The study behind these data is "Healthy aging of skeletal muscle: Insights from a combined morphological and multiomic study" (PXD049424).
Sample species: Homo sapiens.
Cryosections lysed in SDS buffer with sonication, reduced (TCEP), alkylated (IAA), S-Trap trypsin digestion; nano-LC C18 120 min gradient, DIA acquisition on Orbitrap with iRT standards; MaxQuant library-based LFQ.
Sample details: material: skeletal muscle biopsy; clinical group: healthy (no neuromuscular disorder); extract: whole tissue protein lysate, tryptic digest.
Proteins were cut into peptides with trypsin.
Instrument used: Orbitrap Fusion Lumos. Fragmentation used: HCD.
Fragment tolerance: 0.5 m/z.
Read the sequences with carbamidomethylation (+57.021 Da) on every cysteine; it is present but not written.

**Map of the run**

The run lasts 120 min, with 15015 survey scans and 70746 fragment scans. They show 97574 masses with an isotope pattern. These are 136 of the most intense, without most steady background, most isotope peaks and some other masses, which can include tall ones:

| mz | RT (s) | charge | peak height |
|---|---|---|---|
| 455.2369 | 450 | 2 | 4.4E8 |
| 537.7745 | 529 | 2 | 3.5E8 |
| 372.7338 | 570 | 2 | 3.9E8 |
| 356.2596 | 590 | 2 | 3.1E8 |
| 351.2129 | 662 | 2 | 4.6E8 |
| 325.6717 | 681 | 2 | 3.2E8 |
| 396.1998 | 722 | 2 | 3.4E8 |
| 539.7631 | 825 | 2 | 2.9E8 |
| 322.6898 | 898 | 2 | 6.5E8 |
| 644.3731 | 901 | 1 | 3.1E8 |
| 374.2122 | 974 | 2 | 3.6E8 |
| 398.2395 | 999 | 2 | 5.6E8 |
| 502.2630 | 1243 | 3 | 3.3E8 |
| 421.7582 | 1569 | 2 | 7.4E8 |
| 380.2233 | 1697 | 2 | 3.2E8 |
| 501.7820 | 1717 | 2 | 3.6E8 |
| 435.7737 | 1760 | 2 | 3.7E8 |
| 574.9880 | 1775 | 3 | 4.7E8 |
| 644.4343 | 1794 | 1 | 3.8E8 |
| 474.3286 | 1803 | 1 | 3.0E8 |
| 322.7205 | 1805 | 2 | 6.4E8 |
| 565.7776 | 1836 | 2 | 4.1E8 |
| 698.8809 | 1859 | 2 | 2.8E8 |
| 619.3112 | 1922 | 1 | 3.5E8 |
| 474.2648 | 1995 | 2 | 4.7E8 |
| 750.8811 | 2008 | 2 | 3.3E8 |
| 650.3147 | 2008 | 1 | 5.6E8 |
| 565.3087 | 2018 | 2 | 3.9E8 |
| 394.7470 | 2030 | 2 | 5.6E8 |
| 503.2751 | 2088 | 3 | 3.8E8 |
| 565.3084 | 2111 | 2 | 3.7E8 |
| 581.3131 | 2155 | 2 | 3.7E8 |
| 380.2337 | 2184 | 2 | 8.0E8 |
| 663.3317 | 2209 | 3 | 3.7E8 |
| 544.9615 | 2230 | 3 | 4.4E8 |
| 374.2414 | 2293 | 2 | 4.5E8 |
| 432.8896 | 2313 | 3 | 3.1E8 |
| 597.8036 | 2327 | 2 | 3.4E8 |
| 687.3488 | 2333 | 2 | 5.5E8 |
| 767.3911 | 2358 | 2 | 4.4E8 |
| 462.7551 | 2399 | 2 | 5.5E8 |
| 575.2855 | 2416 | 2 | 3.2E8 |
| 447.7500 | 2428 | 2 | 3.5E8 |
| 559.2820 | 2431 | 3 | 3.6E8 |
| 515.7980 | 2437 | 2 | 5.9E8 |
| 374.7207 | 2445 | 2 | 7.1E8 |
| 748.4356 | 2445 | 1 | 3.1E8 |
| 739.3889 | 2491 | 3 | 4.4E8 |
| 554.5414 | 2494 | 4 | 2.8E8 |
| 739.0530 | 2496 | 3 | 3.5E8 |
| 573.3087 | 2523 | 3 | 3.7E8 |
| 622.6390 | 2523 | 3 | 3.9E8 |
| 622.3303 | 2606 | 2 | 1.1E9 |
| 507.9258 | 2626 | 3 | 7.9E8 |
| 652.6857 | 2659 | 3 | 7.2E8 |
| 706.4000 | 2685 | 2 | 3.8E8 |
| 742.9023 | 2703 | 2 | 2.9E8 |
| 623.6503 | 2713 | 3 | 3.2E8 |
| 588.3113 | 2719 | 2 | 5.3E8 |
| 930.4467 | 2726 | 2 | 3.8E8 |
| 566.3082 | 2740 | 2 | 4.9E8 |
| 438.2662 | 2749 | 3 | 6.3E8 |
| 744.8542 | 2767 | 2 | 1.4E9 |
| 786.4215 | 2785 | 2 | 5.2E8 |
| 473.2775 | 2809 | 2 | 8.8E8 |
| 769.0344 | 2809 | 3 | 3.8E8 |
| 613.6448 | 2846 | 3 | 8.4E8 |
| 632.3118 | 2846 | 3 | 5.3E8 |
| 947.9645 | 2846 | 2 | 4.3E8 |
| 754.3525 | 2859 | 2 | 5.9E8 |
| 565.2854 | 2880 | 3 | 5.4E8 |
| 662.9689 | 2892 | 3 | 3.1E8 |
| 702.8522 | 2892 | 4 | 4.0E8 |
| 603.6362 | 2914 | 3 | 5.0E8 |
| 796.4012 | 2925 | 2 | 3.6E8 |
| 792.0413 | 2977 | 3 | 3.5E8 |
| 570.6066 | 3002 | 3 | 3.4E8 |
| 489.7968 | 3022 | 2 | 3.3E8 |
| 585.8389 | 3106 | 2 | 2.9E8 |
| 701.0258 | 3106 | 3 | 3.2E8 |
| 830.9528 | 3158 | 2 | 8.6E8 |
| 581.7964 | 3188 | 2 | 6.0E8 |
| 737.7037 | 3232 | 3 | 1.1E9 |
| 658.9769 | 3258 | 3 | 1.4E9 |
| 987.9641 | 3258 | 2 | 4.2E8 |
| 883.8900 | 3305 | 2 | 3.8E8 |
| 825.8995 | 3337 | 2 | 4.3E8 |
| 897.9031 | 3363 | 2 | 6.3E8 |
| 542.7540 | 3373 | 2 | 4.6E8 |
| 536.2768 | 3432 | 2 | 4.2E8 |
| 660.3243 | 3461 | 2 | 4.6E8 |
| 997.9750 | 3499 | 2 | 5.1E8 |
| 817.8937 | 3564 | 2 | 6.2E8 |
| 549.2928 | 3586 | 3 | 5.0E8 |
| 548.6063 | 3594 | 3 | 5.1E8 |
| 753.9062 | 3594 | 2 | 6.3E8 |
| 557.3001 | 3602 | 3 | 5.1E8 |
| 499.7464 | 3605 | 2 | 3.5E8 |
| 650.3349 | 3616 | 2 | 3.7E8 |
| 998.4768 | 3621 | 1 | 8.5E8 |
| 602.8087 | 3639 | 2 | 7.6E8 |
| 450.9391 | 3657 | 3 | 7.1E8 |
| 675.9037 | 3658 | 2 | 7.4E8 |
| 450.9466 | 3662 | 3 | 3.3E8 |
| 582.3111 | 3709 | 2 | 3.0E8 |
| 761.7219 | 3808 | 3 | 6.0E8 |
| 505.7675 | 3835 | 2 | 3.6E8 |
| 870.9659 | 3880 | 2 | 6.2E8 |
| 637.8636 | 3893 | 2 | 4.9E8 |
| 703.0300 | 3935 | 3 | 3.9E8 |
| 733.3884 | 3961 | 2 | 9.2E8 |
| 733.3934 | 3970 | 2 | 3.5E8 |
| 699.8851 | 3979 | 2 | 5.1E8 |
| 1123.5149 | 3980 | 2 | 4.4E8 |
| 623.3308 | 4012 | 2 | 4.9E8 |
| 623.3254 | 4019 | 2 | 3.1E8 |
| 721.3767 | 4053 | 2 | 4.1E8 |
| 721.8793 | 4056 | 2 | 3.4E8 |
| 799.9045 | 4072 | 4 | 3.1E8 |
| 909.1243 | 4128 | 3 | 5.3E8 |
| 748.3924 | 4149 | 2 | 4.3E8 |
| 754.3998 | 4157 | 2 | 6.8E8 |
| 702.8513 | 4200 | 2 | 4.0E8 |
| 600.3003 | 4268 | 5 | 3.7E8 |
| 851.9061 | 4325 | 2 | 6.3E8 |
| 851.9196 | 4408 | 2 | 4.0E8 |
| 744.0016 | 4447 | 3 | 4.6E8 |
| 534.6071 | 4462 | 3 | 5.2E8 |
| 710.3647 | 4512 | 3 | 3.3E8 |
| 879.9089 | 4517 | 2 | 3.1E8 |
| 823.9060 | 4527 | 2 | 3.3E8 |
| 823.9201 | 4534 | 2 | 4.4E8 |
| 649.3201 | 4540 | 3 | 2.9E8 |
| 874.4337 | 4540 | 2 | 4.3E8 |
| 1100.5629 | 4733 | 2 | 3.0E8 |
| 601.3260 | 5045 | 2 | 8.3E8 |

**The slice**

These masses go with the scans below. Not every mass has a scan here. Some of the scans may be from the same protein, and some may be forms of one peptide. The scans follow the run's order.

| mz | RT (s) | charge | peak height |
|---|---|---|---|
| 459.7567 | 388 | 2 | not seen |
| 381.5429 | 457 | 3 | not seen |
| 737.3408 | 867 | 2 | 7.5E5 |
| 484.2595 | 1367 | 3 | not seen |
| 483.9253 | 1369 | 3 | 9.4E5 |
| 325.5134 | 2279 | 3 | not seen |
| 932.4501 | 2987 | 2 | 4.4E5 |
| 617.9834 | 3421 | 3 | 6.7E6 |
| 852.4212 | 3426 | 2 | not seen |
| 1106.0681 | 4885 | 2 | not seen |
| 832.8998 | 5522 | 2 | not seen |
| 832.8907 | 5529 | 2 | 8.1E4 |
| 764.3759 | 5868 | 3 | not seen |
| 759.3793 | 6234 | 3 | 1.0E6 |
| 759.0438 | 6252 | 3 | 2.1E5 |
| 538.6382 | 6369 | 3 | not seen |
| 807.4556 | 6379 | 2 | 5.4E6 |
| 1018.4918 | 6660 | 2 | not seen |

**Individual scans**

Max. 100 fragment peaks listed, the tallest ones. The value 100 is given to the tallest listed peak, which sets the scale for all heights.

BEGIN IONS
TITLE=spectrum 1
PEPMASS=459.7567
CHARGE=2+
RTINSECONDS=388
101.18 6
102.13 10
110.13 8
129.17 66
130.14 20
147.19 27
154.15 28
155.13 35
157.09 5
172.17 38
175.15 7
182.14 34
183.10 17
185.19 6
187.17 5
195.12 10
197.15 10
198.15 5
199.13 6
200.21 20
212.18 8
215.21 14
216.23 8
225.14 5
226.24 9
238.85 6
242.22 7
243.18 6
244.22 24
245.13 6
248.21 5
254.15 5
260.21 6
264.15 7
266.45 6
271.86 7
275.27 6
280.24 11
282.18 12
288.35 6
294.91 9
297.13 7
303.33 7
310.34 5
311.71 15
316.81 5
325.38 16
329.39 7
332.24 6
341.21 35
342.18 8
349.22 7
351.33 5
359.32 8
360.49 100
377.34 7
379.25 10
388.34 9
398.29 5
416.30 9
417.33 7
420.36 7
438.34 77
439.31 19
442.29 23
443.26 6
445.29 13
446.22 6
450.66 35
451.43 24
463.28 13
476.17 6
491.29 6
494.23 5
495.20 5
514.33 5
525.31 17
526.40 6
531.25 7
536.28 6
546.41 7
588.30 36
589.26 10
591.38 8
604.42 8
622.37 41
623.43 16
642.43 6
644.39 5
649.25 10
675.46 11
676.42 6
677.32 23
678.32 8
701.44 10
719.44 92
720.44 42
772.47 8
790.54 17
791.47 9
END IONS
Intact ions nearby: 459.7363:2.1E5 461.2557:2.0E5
Ion assignments: [(360.49, "y7++"), (719.44, "y7"), (438.34, "y4"), (129.17, "y1-H2O"), (720.44, "y7 iso1"), (622.37, "y6"), (172.17, "a2"), (450.66, "prec-H2O++"), (341.21, "y3"), (182.14, "b2-H2O"), (147.19, "y1"), (244.22, "y2"), (200.21, "b2"), (439.31, "y4 iso1"), (790.54, "y8"), (525.31, "y5"), (623.43, "y6 iso1"), (311.71, "y6++"), (463.28, "b5-H2O"), (675.46, "b7"), (280.24, "b3-NH3"), (701.44, "y7-H2O"), (791.47, "y8 iso1"), (226.24, "y2-H2O"), (772.47, "b8"), (604.42, "y6-H2O"), (297.13, "b3"), (101.18, "a1"), (526.40, "y5 iso1"), (676.42, "b7 iso1")]
Proposed sequence: QAPPSPPPK
Reliability: 99%
Protein: Ryanodine receptor 1 (RYR1, P21817)

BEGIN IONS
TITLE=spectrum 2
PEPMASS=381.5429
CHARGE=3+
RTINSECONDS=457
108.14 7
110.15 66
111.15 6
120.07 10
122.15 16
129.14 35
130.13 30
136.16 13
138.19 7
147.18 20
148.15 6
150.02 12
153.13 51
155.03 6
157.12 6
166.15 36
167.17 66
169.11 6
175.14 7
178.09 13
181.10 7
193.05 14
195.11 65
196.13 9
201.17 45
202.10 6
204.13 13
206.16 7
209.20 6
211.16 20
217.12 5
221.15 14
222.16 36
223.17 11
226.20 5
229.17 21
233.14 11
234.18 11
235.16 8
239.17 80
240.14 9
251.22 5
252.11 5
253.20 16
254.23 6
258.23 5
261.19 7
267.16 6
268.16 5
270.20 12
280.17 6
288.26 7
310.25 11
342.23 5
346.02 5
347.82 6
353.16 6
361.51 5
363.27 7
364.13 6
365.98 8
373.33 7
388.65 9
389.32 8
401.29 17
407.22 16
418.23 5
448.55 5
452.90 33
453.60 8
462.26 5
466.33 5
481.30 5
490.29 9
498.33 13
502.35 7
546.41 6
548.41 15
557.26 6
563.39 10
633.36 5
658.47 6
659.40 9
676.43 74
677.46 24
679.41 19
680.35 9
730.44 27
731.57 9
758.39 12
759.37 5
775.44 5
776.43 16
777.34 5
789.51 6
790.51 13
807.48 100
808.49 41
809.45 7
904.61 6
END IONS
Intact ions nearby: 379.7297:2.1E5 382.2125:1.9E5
Ion assignments: [(807.48, "y6"), (239.17, "b2"), (676.43, "y5"), (110.15, "immonium H"), (808.49, "y6 iso1"), (129.14, "y1-H2O"), (452.90, "y7++"), (677.46, "y5 iso1"), (211.16, "a2"), (147.18, "y1"), (407.22, "y3"), (221.15, "b2-H2O"), (136.16, "immonium Y"), (204.13, "y3++"), (310.25, "y2"), (563.39, "y4"), (120.07, "b2++"), (659.40, "y5-NH3"), (904.61, "y7")]
Proposed sequence: THPMLRPYK
Reliability: 99%
Protein: Ryanodine receptor 1 (RYR1, P21817)

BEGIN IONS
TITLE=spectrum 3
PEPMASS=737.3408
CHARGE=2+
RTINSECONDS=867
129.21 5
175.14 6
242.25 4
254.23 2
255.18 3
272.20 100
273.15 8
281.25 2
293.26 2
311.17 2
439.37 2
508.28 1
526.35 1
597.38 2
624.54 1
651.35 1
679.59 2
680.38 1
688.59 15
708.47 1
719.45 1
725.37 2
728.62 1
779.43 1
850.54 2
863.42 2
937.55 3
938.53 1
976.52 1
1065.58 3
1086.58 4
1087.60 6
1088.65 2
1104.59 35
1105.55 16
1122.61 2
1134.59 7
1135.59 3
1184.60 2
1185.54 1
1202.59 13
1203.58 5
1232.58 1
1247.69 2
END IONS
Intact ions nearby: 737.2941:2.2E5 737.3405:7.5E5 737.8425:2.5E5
Ion assignments: [(272.20, "y2"), (1104.59, "b10-H3PO4"), (1105.55, "b10-H3PO4 iso1"), (688.59, "prec-H3PO4++"), (1202.59, "b10"), (1134.59, "y10-H3PO4"), (1087.60, "b9"), (175.14, "y1"), (1203.58, "b10 iso1"), (242.25, "b2"), (1065.58, "y9"), (937.55, "y8"), (255.18, "y2-NH3"), (1135.59, "y10-H3PO4 iso1"), (311.17, "b3-H3PO4"), (850.54, "y7"), (1247.69, "y11-H3PO4"), (439.37, "b4-H3PO4"), (597.38, "b6-H3PO4"), (725.37, "b7-H3PO4"), (1088.65, "b9 iso1"), (1184.60, "b10-H2O"), (651.35, "y5"), (526.35, "b5-H3PO4"), (938.53, "y8 iso1")]
Proposed sequence: KIS(ph)QSAQTYDPR
Reliability: 95%
Protein: Ryanodine receptor 1 (RYR1, P21817)

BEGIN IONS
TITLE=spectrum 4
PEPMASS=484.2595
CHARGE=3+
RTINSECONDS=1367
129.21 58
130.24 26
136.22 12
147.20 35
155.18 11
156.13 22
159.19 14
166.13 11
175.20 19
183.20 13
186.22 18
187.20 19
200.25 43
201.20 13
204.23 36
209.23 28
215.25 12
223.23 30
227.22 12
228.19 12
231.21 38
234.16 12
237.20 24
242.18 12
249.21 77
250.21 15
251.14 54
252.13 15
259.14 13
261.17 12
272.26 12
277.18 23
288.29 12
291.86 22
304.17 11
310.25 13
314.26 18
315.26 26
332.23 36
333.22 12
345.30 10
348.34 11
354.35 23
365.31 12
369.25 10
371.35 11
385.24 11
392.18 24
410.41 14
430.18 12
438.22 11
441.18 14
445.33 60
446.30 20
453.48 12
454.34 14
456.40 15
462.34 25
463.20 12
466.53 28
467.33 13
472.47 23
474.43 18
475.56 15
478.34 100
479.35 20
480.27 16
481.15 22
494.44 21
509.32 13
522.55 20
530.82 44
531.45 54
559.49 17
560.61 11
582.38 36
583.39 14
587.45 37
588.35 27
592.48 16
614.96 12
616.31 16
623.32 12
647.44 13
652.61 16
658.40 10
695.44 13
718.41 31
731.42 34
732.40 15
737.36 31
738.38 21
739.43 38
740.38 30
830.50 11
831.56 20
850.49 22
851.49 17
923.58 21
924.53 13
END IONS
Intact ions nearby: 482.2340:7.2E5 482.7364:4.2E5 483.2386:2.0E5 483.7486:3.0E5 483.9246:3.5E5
Ion assignments: [(478.34, "prec-H2O+++"), (249.21, "a2"), (445.33, "y4"), (129.21, "y1-H2O"), (530.82, "y9++"), (587.45, "y10++"), (582.38, "y5"), (204.23, "y2"), (332.23, "y3"), (147.20, "y1"), (223.23, "y4++"), (315.26, "y3-NH3"), (462.34, "y8++"), (277.18, "b2"), (923.58, "y8"), (446.30, "y4 iso1"), (187.20, "y2-NH3"), (186.22, "y2-H2O"), (314.26, "y3-H2O"), (583.39, "y5 iso1"), (695.44, "y6"), (509.32, "b4-H2O"), (924.53, "y8 iso1"), (259.14, "b2-H2O"), (623.32, "b5-H2O"), (348.34, "y6++")]
Proposed sequence: EFLHNNLHLQGK isolated at M+1
Reliability: 99%
Protein: Ryanodine receptor 1 (RYR1, P21817)

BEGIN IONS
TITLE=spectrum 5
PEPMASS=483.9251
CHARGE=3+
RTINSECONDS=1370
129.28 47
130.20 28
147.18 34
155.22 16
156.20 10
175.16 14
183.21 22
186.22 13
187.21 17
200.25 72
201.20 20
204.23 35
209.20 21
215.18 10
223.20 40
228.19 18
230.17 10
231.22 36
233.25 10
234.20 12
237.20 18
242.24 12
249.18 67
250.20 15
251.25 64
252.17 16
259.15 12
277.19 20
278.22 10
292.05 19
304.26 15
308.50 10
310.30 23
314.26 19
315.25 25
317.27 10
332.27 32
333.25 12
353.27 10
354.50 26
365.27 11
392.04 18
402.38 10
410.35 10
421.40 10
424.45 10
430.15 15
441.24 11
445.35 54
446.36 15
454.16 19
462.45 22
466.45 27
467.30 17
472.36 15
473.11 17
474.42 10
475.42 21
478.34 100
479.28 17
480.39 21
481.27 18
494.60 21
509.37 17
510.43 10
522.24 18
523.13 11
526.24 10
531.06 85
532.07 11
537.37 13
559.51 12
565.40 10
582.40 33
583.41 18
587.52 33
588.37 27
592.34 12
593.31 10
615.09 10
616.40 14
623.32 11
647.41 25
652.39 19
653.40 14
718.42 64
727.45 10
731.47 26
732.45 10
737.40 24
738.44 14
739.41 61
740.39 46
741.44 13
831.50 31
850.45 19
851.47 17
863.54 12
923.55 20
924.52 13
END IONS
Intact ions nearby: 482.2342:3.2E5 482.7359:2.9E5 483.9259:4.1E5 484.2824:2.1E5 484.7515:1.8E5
Ion assignments: [(478.34, "prec-H2O+++"), (531.06, "y9++"), (249.18, "a2"), (445.35, "y4"), (223.20, "y4++"), (204.23, "y2"), (147.18, "y1"), (587.52, "y10++"), (582.40, "y5"), (332.27, "y3"), (315.25, "y3-NH3"), (462.45, "y8++"), (923.55, "y8"), (277.19, "b2"), (314.26, "y3-H2O"), (187.21, "y2-NH3"), (446.36, "y4 iso1"), (924.52, "y8 iso1"), (186.22, "y2-H2O"), (259.15, "b2-H2O"), (623.32, "b5-H2O"), (565.40, "y5-NH3")]
Proposed sequence: EFLHNNLHLQGK
Reliability: 99%
Protein: Ryanodine receptor 1 (RYR1, P21817)

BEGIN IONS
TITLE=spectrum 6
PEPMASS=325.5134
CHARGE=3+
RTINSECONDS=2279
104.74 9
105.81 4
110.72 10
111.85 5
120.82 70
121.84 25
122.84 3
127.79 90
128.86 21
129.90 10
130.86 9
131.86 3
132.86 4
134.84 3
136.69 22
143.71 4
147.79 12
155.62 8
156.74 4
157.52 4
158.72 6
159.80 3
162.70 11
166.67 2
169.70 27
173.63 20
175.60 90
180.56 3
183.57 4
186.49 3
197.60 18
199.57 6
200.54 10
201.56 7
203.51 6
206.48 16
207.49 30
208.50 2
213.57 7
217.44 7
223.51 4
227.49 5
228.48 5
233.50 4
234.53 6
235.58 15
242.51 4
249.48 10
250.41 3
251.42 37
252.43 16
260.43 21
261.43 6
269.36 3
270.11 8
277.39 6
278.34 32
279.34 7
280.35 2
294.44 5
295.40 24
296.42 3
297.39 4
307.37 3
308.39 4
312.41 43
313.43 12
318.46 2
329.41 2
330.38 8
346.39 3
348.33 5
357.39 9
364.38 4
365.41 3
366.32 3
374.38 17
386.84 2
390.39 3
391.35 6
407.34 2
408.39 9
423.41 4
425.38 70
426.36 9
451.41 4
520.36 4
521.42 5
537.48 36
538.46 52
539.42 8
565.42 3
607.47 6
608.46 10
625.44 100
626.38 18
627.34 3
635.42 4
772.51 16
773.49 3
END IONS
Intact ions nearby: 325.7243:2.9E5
Ion assignments: [(625.44, "y5"), (425.38, "y3"), (538.46, "y4"), (312.41, "y2"), (626.38, "y5 iso1"), (772.51, "y6"), (608.46, "y5-NH3"), (426.36, "y3 iso1"), (270.11, "y4++"), (539.42, "y4 iso1"), (773.49, "y6 iso1"), (386.84, "y6++")]
Proposed sequence: AMFSLLHR
Reliability: 98%
Protein: Ryanodine receptor 1 (RYR1, P21817)

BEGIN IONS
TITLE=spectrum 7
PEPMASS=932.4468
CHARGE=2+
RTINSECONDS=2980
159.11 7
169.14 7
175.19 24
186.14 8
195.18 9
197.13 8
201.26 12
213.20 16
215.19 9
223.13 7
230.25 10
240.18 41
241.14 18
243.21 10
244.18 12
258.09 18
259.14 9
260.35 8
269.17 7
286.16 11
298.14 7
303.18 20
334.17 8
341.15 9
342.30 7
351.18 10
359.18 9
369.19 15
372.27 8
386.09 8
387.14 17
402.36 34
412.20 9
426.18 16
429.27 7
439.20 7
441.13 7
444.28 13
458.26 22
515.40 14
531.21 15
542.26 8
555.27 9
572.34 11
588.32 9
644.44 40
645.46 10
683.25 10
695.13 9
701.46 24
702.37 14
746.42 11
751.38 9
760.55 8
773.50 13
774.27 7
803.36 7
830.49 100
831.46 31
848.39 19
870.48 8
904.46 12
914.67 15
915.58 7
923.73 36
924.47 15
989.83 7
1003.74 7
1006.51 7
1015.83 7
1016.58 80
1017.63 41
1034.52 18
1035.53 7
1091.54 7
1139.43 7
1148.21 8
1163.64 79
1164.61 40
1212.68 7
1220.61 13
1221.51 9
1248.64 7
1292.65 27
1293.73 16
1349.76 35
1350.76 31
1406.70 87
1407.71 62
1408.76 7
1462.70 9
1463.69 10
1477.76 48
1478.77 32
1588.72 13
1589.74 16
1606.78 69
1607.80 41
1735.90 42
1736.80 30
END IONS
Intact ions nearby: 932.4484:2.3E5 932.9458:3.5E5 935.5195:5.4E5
Ion assignments: [(830.49, "y7"), (1406.70, "y12"), (1016.58, "y8"), (1163.64, "y9"), (1606.78, "y14"), (1407.71, "y12 iso1"), (1477.76, "y13"), (1735.90, "y15"), (1607.80, "y14 iso1"), (240.18, "b2-H2O"), (1017.63, "y8 iso1"), (644.44, "y5"), (1164.61, "y9 iso1"), (923.73, "prec-H2O++"), (1349.76, "y11"), (402.36, "y3"), (1478.77, "y13 iso1"), (831.46, "y7 iso1"), (1350.76, "y11 iso1"), (1736.80, "y15 iso1"), (1292.65, "y10"), (701.46, "b7"), (175.19, "y1"), (458.26, "b4"), (303.18, "y2"), (848.39, "b8"), (1034.52, "b9"), (258.09, "b2"), (387.14, "b3"), (1589.74, "y14-NH3"), (1293.73, "y10 iso1"), (531.21, "y4"), (369.19, "b3-H2O"), (702.37, "b7 iso1"), (515.40, "b5"), (773.50, "y6"), (1220.61, "b11"), (572.34, "b6"), (286.16, "y2-NH3"), (230.25, "a2"), (1463.69, "b13 iso1"), (645.46, "y5 iso1"), (555.27, "b6-NH3"), (359.18, "a3"), (1221.51, "b11 iso1"), (1462.70, "b13"), (1006.51, "a9"), (159.11, "immonium W"), (441.13, "b4-NH3"), (1035.53, "b9 iso1"), (1091.54, "b10")]
Proposed sequence: KEEAGGEFWGELEVQR
Reliability: 99%
Protein: Ryanodine receptor 1 (RYR1, P21817)

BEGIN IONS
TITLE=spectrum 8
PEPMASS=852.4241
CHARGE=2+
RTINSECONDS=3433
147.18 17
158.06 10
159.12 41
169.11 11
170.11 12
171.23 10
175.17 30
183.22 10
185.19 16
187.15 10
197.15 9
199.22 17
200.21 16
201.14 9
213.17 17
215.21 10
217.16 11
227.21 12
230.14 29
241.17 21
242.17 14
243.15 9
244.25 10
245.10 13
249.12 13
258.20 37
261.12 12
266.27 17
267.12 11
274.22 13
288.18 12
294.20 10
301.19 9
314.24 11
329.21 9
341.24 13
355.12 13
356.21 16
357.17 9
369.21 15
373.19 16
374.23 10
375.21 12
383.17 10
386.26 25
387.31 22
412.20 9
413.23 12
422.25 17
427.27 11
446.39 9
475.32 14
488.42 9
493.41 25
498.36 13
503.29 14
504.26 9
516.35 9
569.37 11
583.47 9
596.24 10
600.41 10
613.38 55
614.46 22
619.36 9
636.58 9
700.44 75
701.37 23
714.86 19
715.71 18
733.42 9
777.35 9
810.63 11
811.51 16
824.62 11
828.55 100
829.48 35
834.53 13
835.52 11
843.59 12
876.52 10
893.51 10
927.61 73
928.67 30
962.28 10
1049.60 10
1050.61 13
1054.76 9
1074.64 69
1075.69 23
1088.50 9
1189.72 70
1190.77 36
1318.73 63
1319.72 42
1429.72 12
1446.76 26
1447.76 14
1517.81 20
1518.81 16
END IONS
Ion assignments: [(828.55, "y7"), (700.44, "y6"), (927.61, "y8"), (1189.72, "y10"), (1074.64, "y9"), (1318.73, "y11"), (613.38, "y5"), (1319.72, "y11 iso1"), (258.20, "b2"), (1190.77, "y10 iso1"), (829.48, "y7 iso1"), (175.17, "y1"), (928.67, "y8 iso1"), (230.14, "a2"), (1446.76, "y12"), (386.26, "b3"), (1075.69, "y9 iso1"), (701.37, "y6 iso1"), (614.46, "y5 iso1"), (387.31, "y3"), (1517.81, "y13"), (1518.81, "y13 iso1"), (811.51, "y7-NH3"), (369.21, "b3-NH3"), (1447.76, "y12 iso1"), (498.36, "y4-H2O or b4-NH3"), (274.22, "y2"), (843.59, "prec-H2O++"), (1429.72, "y12-NH3"), (876.52, "b7"), (516.35, "y4"), (777.35, "b6")]
Proposed sequence: WAQEDFVQSPELVR
Reliability: 99%
Protein: Ryanodine receptor 1 (RYR1, P21817)

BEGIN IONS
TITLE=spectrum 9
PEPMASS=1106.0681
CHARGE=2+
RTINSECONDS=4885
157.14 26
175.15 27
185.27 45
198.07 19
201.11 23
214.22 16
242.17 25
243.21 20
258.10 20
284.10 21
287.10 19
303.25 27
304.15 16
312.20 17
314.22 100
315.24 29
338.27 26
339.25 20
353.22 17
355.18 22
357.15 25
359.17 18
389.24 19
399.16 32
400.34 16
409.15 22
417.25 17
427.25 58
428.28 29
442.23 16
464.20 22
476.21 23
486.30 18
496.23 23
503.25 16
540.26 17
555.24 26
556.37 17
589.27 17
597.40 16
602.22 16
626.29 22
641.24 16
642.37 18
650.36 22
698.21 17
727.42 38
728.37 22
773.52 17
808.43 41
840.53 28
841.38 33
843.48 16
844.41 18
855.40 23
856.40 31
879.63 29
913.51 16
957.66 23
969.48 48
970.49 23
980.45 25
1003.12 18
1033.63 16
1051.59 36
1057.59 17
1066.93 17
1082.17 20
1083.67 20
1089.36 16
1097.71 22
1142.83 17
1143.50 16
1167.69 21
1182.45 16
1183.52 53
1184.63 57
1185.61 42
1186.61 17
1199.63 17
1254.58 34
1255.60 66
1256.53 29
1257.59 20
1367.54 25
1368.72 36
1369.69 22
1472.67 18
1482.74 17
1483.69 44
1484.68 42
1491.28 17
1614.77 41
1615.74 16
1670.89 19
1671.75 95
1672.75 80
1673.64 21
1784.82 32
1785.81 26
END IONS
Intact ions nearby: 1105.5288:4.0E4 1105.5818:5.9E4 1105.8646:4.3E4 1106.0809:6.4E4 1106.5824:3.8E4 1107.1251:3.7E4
Ion assignments: none
Proposed sequence: no confident match

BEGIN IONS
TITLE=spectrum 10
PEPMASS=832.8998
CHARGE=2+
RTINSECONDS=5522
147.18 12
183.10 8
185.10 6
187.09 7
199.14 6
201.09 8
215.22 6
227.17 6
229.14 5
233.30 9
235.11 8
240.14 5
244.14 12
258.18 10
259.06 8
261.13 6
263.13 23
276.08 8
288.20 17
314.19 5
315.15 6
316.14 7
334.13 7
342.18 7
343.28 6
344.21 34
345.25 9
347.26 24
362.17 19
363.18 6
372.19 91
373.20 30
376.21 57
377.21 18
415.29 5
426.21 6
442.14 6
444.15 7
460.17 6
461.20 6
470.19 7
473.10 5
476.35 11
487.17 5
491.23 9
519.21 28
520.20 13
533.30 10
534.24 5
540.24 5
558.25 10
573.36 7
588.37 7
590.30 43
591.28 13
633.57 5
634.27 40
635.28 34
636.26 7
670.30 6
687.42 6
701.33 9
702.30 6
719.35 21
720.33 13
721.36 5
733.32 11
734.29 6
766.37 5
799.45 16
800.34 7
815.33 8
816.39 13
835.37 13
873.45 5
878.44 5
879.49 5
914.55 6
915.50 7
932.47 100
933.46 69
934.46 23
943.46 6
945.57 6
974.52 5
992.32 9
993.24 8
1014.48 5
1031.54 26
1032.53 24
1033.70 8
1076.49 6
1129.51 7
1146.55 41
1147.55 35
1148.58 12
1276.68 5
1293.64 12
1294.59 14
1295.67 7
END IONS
Ion assignments: [(932.47, "y9"), (372.19, "b3"), (933.46, "y9 iso1"), (590.30, "y6"), (1146.55, "y11"), (634.27, "b5"), (1147.55, "y11 iso1"), (344.21, "a3"), (373.20, "b3 iso1"), (519.21, "b4"), (1031.54, "y10"), (347.26, "y3"), (719.35, "y7"), (591.28, "y6 iso1"), (520.20, "b4 iso1"), (816.39, "y8-NH3"), (1293.64, "y12"), (147.18, "y1"), (476.35, "y4"), (733.32, "b6"), (258.18, "y2-H2O"), (533.30, "y5"), (491.23, "a4"), (701.33, "y7-H2O"), (815.33, "y8-H2O or b7-NH3"), (276.08, "y2"), (1129.51, "y11-NH3"), (915.50, "y9-NH3"), (573.36, "y6-NH3"), (734.29, "b6 iso1"), (1014.48, "y10-NH3"), (1276.68, "y12-NH3")]
Proposed sequence: (pyro)-QFIFDVVNEGGEAEK
Reliability: 90%
Protein: Ryanodine receptor 1 (RYR1, P21817)

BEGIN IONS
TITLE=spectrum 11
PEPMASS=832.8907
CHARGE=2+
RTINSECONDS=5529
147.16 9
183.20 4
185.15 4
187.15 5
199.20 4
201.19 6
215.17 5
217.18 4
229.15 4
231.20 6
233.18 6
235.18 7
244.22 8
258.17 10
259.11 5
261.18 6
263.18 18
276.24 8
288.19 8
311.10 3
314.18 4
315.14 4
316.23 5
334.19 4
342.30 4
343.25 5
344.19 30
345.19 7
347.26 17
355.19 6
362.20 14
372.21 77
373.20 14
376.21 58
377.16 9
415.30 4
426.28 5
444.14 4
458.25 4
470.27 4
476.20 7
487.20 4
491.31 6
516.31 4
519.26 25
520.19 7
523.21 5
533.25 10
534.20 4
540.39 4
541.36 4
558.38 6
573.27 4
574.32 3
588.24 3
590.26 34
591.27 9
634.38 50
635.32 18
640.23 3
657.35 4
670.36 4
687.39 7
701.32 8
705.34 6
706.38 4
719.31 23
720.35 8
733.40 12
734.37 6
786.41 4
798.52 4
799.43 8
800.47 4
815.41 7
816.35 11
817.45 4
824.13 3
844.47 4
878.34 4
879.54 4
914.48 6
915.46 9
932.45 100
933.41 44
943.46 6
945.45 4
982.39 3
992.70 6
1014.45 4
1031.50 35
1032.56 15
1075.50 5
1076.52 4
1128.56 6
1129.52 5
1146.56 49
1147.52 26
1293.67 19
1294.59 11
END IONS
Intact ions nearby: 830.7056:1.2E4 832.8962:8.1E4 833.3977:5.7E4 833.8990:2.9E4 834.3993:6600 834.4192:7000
The same precursor as scan 10 and at about the same time. Shared peaks include scan 10's y4, y5, y6, y7, y9, y10, y11 and y12.
Ion assignments: [(932.45, "y9"), (372.21, "b3"), (634.38, "b5"), (1146.56, "y11"), (933.41, "y9 iso1"), (1031.50, "y10"), (590.26, "y6"), (344.19, "a3"), (1147.52, "y11 iso1"), (519.26, "b4"), (719.31, "y7"), (1293.67, "y12"), (635.32, "b5 iso1"), (347.26, "y3"), (1032.56, "y10 iso1"), (373.20, "b3 iso1"), (733.40, "b6"), (816.35, "y8-NH3"), (1294.59, "y12 iso1"), (258.17, "y2-H2O"), (533.25, "y5"), (591.27, "y6 iso1"), (147.16, "y1"), (915.46, "y9-NH3"), (701.32, "y7-H2O"), (276.24, "y2"), (720.35, "y7 iso1"), (476.20, "y4"), (520.19, "b4 iso1"), (491.31, "a4"), (231.20, "a2"), (705.34, "a6"), (914.48, "y9-H2O"), (1128.56, "y11-H2O"), (734.37, "b6 iso1"), (355.19, "b3-NH3"), (1075.50, "b9"), (1014.45, "y10-NH3"), (817.45, "y8-NH3 iso1"), (534.20, "y5 iso1"), (1076.52, "b9 iso1"), (573.27, "y6-NH3")]
Proposed sequence: (pyro)-QFIFDVVNEGGEAEK
Reliability: 99%
Protein: Ryanodine receptor 1 (RYR1, P21817)

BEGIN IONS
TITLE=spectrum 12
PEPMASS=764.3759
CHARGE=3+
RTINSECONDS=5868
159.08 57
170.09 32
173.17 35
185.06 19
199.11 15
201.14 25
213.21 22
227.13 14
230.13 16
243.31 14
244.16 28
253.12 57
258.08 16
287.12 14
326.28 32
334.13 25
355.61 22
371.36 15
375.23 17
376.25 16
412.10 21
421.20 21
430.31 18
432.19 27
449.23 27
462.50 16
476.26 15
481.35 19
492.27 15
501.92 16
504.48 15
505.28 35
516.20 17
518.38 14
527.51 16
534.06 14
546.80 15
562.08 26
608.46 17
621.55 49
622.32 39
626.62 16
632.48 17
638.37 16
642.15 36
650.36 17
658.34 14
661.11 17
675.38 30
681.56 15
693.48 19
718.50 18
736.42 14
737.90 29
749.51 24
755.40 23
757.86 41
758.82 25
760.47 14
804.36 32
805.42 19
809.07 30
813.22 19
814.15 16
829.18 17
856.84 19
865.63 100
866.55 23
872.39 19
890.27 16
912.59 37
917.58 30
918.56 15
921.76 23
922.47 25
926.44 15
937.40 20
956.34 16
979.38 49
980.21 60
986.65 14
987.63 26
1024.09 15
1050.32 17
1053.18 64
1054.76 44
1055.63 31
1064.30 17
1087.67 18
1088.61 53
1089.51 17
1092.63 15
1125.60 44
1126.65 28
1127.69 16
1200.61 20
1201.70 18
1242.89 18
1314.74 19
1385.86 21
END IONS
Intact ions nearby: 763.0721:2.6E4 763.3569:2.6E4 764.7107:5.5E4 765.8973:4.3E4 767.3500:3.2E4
Ion assignments: [(865.63, "y16++"), (1053.18, "y19++"), (253.12, "y5++"), (159.08, "immonium W"), (979.38, "y18++"), (1054.76, "y10"), (1125.60, "y11"), (757.86, "y14++"), (505.28, "y5"), (804.36, "y8"), (1055.63, "y10 iso1"), (809.07, "b13++"), (917.58, "y9"), (675.38, "y7"), (1126.65, "y11 iso1"), (449.23, "b3"), (562.08, "b4"), (334.13, "b2"), (421.20, "a3"), (1385.86, "y13"), (805.42, "y8 iso1"), (693.48, "y13++"), (918.56, "y9 iso1"), (658.34, "y7-NH3")]
Proposed sequence: WM(ox)DISQEFIAHLEAVVSSGR
Reliability: 99%
Protein: Ryanodine receptor 1 (RYR1, P21817)

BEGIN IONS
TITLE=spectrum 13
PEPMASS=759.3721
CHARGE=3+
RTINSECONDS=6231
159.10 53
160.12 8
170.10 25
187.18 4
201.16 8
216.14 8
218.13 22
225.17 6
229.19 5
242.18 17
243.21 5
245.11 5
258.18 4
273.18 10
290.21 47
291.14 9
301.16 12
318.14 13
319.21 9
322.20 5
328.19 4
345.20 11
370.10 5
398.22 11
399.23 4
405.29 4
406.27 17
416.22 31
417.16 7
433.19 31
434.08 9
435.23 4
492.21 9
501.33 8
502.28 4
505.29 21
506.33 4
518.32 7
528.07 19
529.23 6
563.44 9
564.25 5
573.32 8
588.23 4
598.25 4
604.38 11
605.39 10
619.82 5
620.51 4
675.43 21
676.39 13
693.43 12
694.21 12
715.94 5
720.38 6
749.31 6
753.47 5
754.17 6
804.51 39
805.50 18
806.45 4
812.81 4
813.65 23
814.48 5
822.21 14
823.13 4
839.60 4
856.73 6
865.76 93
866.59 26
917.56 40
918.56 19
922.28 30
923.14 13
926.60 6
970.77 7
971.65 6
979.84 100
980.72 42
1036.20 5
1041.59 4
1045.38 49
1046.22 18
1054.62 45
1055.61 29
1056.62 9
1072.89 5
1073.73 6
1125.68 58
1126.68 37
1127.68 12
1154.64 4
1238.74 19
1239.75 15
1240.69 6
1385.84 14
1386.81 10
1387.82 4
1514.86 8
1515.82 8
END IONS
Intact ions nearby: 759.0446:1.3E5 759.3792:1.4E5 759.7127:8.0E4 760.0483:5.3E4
Relative to scan 12, the neutral mass is about 15.01 Da lighter. Recurring here: that scan's y7, y8, y9, y10, y11, y13, y13++ and y16++. Shifted by that mass, divided by the ion's charge: that scan's y19++ to 1045.38.
Ion assignments: [(979.84, "b17++ or y18++"), (865.76, "y16++"), (1125.68, "y11"), (159.10, "immonium W"), (1045.38, "y19++"), (290.21, "a2"), (1054.62, "y10"), (917.56, "y9"), (804.51, "y8"), (1126.68, "y11 iso1"), (433.19, "b3"), (922.28, "y17++"), (1055.61, "y10 iso1"), (813.65, "y15-H2O++"), (505.29, "y5"), (675.43, "y7"), (528.07, "y10++"), (1238.74, "y12"), (918.56, "y9 iso1"), (805.50, "y8 iso1"), (406.27, "y4"), (1239.75, "y12 iso1"), (1385.84, "y13"), (318.14, "b2"), (693.43, "y13++"), (301.16, "y3-H2O or b2-NH3"), (604.38, "y6"), (1386.81, "y13 iso1"), (434.08, "b3 iso1"), (563.44, "y11++"), (319.21, "y3"), (1515.82, "y14 iso1"), (1514.86, "y14"), (518.32, "a4"), (619.82, "y12++"), (506.33, "y5 iso1"), (405.29, "a3")]
Proposed sequence: WMDISQ(deam)EFIAHLEAVVSSGR
Reliability: 90%
Protein: Ryanodine receptor 1 (RYR1, P21817)

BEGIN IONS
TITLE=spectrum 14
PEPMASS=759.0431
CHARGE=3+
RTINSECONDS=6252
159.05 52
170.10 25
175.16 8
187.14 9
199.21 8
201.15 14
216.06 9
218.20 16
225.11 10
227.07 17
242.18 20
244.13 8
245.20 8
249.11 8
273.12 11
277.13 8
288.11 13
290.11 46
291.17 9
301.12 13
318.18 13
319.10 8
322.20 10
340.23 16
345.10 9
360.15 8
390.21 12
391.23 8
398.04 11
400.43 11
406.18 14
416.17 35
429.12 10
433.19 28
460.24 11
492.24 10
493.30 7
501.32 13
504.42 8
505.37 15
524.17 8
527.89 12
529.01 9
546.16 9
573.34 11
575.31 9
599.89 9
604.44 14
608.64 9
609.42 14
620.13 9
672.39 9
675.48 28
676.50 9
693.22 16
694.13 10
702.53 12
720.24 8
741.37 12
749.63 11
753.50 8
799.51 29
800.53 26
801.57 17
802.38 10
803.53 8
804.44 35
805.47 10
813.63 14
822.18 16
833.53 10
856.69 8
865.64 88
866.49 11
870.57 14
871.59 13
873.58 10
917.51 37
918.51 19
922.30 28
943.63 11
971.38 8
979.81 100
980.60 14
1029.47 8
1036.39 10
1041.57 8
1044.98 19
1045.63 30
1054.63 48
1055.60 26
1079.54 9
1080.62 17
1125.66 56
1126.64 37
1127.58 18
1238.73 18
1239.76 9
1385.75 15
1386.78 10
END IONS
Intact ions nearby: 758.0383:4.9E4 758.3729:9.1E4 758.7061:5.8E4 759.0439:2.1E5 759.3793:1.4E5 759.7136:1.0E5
Compared with scan 13, the neutral mass is about 0.99 Da lighter. Shared peaks include scan 13's y10++, y11, y12, y12++, y13, y16++, y17++ and y19++.
Ion assignments: [(979.81, "y18++"), (865.64, "y16++"), (1125.66, "y11"), (159.05, "immonium W"), (1054.63, "y10"), (290.11, "a2"), (917.51, "y9"), (1126.64, "y11 iso1"), (804.44, "y8"), (433.19, "b3"), (922.30, "y17++"), (675.48, "y7"), (1055.60, "y10 iso1"), (918.51, "y9 iso1"), (1044.98, "y19++"), (1238.73, "y12"), (822.18, "y15++"), (505.37, "y5"), (1385.75, "y13"), (604.44, "y6"), (406.18, "y4"), (318.18, "b2"), (527.89, "y10++"), (1386.78, "y13 iso1"), (805.47, "y8 iso1"), (620.13, "y12++"), (1239.76, "y12 iso1"), (676.50, "y7 iso1"), (244.13, "y5-H2O++"), (175.16, "y1"), (856.69, "y16-H2O++")]
Proposed sequence: WMDISQEFIAHLEAVVSSGR
Reliability: 99%
Protein: Ryanodine receptor 1 (RYR1, P21817)

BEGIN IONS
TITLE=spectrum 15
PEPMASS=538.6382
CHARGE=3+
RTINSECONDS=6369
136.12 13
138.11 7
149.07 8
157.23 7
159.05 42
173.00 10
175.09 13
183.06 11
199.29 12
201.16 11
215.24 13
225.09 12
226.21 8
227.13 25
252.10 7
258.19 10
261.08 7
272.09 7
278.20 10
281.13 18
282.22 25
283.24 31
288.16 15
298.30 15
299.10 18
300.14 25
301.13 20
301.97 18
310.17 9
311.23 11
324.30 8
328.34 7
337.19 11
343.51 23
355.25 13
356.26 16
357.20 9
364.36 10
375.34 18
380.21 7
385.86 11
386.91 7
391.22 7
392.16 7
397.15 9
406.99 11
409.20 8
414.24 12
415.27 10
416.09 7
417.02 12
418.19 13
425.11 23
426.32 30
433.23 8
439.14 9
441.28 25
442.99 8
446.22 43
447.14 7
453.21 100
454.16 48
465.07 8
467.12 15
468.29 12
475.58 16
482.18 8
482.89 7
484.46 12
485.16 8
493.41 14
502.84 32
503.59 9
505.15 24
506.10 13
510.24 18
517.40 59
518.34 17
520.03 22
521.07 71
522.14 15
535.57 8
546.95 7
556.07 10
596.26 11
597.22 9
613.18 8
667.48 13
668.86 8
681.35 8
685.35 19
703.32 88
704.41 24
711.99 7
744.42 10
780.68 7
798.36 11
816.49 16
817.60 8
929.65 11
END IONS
Ion assignments: [(703.32, "y6"), (517.40, "y5"), (446.22, "y4"), (159.05, "immonium W"), (704.41, "y6 iso1"), (685.35, "b8"), (375.34, "y3"), (518.34, "y5 iso1"), (816.49, "y7"), (175.09, "y1"), (201.16, "b2"), (929.65, "y8"), (798.36, "b9 or y7-H2O"), (183.06, "b2-H2O"), (596.26, "b7-H2O"), (173.00, "a2"), (817.60, "y7 iso1"), (272.09, "b3"), (447.14, "y4 iso1"), (157.23, "y1-H2O")]
Proposed sequence: EAATAVAALLWAAVTR
Reliability: 99%
Protein: Ryanodine receptor 1 (RYR1, P21817)

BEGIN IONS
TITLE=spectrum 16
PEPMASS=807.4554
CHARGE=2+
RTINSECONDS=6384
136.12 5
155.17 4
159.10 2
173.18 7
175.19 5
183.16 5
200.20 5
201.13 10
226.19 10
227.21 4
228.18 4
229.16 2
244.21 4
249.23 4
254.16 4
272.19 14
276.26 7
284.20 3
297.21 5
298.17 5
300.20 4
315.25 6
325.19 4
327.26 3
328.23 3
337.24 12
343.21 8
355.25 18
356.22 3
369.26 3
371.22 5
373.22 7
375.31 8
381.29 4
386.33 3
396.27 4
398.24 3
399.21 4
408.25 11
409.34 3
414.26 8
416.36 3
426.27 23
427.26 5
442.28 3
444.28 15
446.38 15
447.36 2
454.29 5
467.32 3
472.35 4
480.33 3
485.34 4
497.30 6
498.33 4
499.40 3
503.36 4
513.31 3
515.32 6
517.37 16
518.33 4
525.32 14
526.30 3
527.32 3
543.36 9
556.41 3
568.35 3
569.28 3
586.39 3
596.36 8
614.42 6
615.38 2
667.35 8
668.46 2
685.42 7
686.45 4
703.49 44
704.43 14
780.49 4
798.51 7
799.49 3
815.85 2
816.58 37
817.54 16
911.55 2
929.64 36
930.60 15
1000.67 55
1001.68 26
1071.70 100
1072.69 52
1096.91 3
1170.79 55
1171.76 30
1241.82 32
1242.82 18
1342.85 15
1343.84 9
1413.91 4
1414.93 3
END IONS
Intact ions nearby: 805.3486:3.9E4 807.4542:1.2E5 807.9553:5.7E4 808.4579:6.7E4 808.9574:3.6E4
Same neutral mass as scan 15, at another charge and at about the same time. Shared peaks include that scan's b3, y1, y3, y4, y5, y6, y7 and y8.
Ion assignments: [(1071.70, "y10"), (1000.67, "y9"), (1170.79, "y11"), (1072.69, "y10 iso1"), (703.49, "y6"), (816.58, "y7"), (929.64, "y8"), (1241.82, "y12"), (1171.76, "y11 iso1"), (1001.68, "y9 iso1"), (426.27, "b5-H2O"), (1242.82, "y12 iso1"), (355.25, "b4-H2O"), (517.37, "y5"), (817.54, "y7 iso1"), (1342.85, "y13"), (930.60, "y8 iso1"), (444.28, "b5"), (446.38, "y4"), (272.19, "b3"), (704.43, "y6 iso1"), (525.32, "b6-H2O"), (201.13, "b2"), (543.36, "b6"), (1343.84, "y13 iso1"), (596.36, "b7-H2O"), (375.31, "y3"), (667.35, "b8-H2O"), (173.18, "a2"), (276.26, "y2"), (373.22, "b4"), (614.42, "b7"), (515.32, "a6"), (175.19, "y1"), (183.16, "b2-H2O"), (427.26, "b5-H2O iso1"), (254.16, "b3-H2O"), (780.49, "b9-H2O"), (244.21, "a3"), (1413.91, "y14"), (518.33, "y5 iso1"), (526.30, "b6-H2O iso1"), (416.36, "a5"), (586.39, "a7"), (1414.93, "y14 iso1"), (447.36, "y4 iso1"), (159.10, "immonium W"), (911.55, "b10"), (668.46, "b8-H2O iso1"), (615.38, "b7 iso1")]
Proposed sequence: EAATAVAALLWAAVTR
Reliability: 99%
Protein: Ryanodine receptor 1 (RYR1, P21817)

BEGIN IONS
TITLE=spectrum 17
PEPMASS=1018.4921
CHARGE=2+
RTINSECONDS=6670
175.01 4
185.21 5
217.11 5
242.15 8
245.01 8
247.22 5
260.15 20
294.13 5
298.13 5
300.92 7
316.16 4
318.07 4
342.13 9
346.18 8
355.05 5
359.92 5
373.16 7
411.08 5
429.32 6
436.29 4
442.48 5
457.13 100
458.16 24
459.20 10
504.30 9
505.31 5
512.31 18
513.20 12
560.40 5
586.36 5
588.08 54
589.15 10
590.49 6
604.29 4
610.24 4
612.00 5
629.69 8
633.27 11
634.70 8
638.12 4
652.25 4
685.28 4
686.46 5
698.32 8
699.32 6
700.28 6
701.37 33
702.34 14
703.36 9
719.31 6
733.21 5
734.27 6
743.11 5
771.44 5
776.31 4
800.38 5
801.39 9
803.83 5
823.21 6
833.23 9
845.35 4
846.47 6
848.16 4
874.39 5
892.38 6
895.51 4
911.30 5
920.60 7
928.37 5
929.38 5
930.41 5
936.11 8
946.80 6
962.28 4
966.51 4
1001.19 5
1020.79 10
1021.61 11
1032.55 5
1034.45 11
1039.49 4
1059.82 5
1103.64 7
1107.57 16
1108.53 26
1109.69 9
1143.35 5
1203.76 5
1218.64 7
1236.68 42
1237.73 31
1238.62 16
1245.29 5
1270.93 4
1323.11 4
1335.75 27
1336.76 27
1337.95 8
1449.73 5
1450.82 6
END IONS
Ion assignments: [(457.13, "b4"), (588.08, "b5"), (1236.68, "y11"), (701.37, "b6"), (1237.73, "y11 iso1"), (1336.76, "y12 iso1"), (1335.75, "y12"), (458.16, "b4 iso1"), (260.15, "y2"), (1107.57, "y10"), (702.34, "b6 iso1"), (633.27, "y5"), (589.15, "b5 iso1"), (1020.79, "y9"), (504.30, "y4"), (342.13, "b3"), (242.15, "y2-H2O"), (1103.64, "b10"), (373.16, "y3"), (1218.64, "y11-H2O"), (846.47, "y7"), (429.32, "a4"), (929.38, "b8"), (911.30, "b8-H2O"), (800.38, "b7")]
Proposed sequence: (pyro)-QMVDMLVESSSNVEMILK
Reliability: 99%
Protein: Ryanodine receptor 1 (RYR1, P21817)

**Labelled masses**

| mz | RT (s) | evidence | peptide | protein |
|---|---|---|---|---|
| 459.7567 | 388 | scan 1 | QAPPSPPPK | RYR1 |
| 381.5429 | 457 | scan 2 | THPMLRPYK | RYR1 |
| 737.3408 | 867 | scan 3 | KIS(ph)QSAQTYDPR | RYR1 |
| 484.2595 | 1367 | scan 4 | EFLHNNLHLQGK isolated at M+1 | RYR1 |
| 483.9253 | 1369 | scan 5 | EFLHNNLHLQGK | RYR1 |
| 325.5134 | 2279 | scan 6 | AMFSLLHR | RYR1 |
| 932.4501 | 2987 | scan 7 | KEEAGGEFWGELEVQR | RYR1 |
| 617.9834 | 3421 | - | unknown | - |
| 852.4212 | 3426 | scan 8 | WAQEDFVQSPELVR | RYR1 |
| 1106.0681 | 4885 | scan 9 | unknown | - |
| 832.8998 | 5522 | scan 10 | (pyro)-QFIFDVVNEGGEAEK | RYR1 |
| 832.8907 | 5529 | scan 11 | (pyro)-QFIFDVVNEGGEAEK | RYR1 |
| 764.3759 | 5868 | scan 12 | WM(ox)DISQEFIAHLEAVVSSGR | RYR1 |
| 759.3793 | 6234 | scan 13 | WMDISQ(deam)EFIAHLEAVVSSGR | RYR1 |
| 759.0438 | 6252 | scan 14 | WMDISQEFIAHLEAVVSSGR | RYR1 |
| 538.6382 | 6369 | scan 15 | EAATAVAALLWAAVTR | RYR1 |
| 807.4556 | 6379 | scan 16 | EAATAVAALLWAAVTR | RYR1 |
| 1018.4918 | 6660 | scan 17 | (pyro)-QMVDMLVESSSNVEMILK | RYR1 |

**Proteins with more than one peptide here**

- Scans 1, 2, 3, 4, 5, 6, 7, 8, 10, 11, 12, 13, 14, 15, 16 and 17: 11 peptides of Ryanodine receptor 1 (RYR1, P21817). These scans cover residues 2105-2126, 2787-2795, 2841-2852, 2966-2985, 3551-3562, 4042-4059, 4215-4229, 4327-4342 and 4525-4549 of its 5038 residues.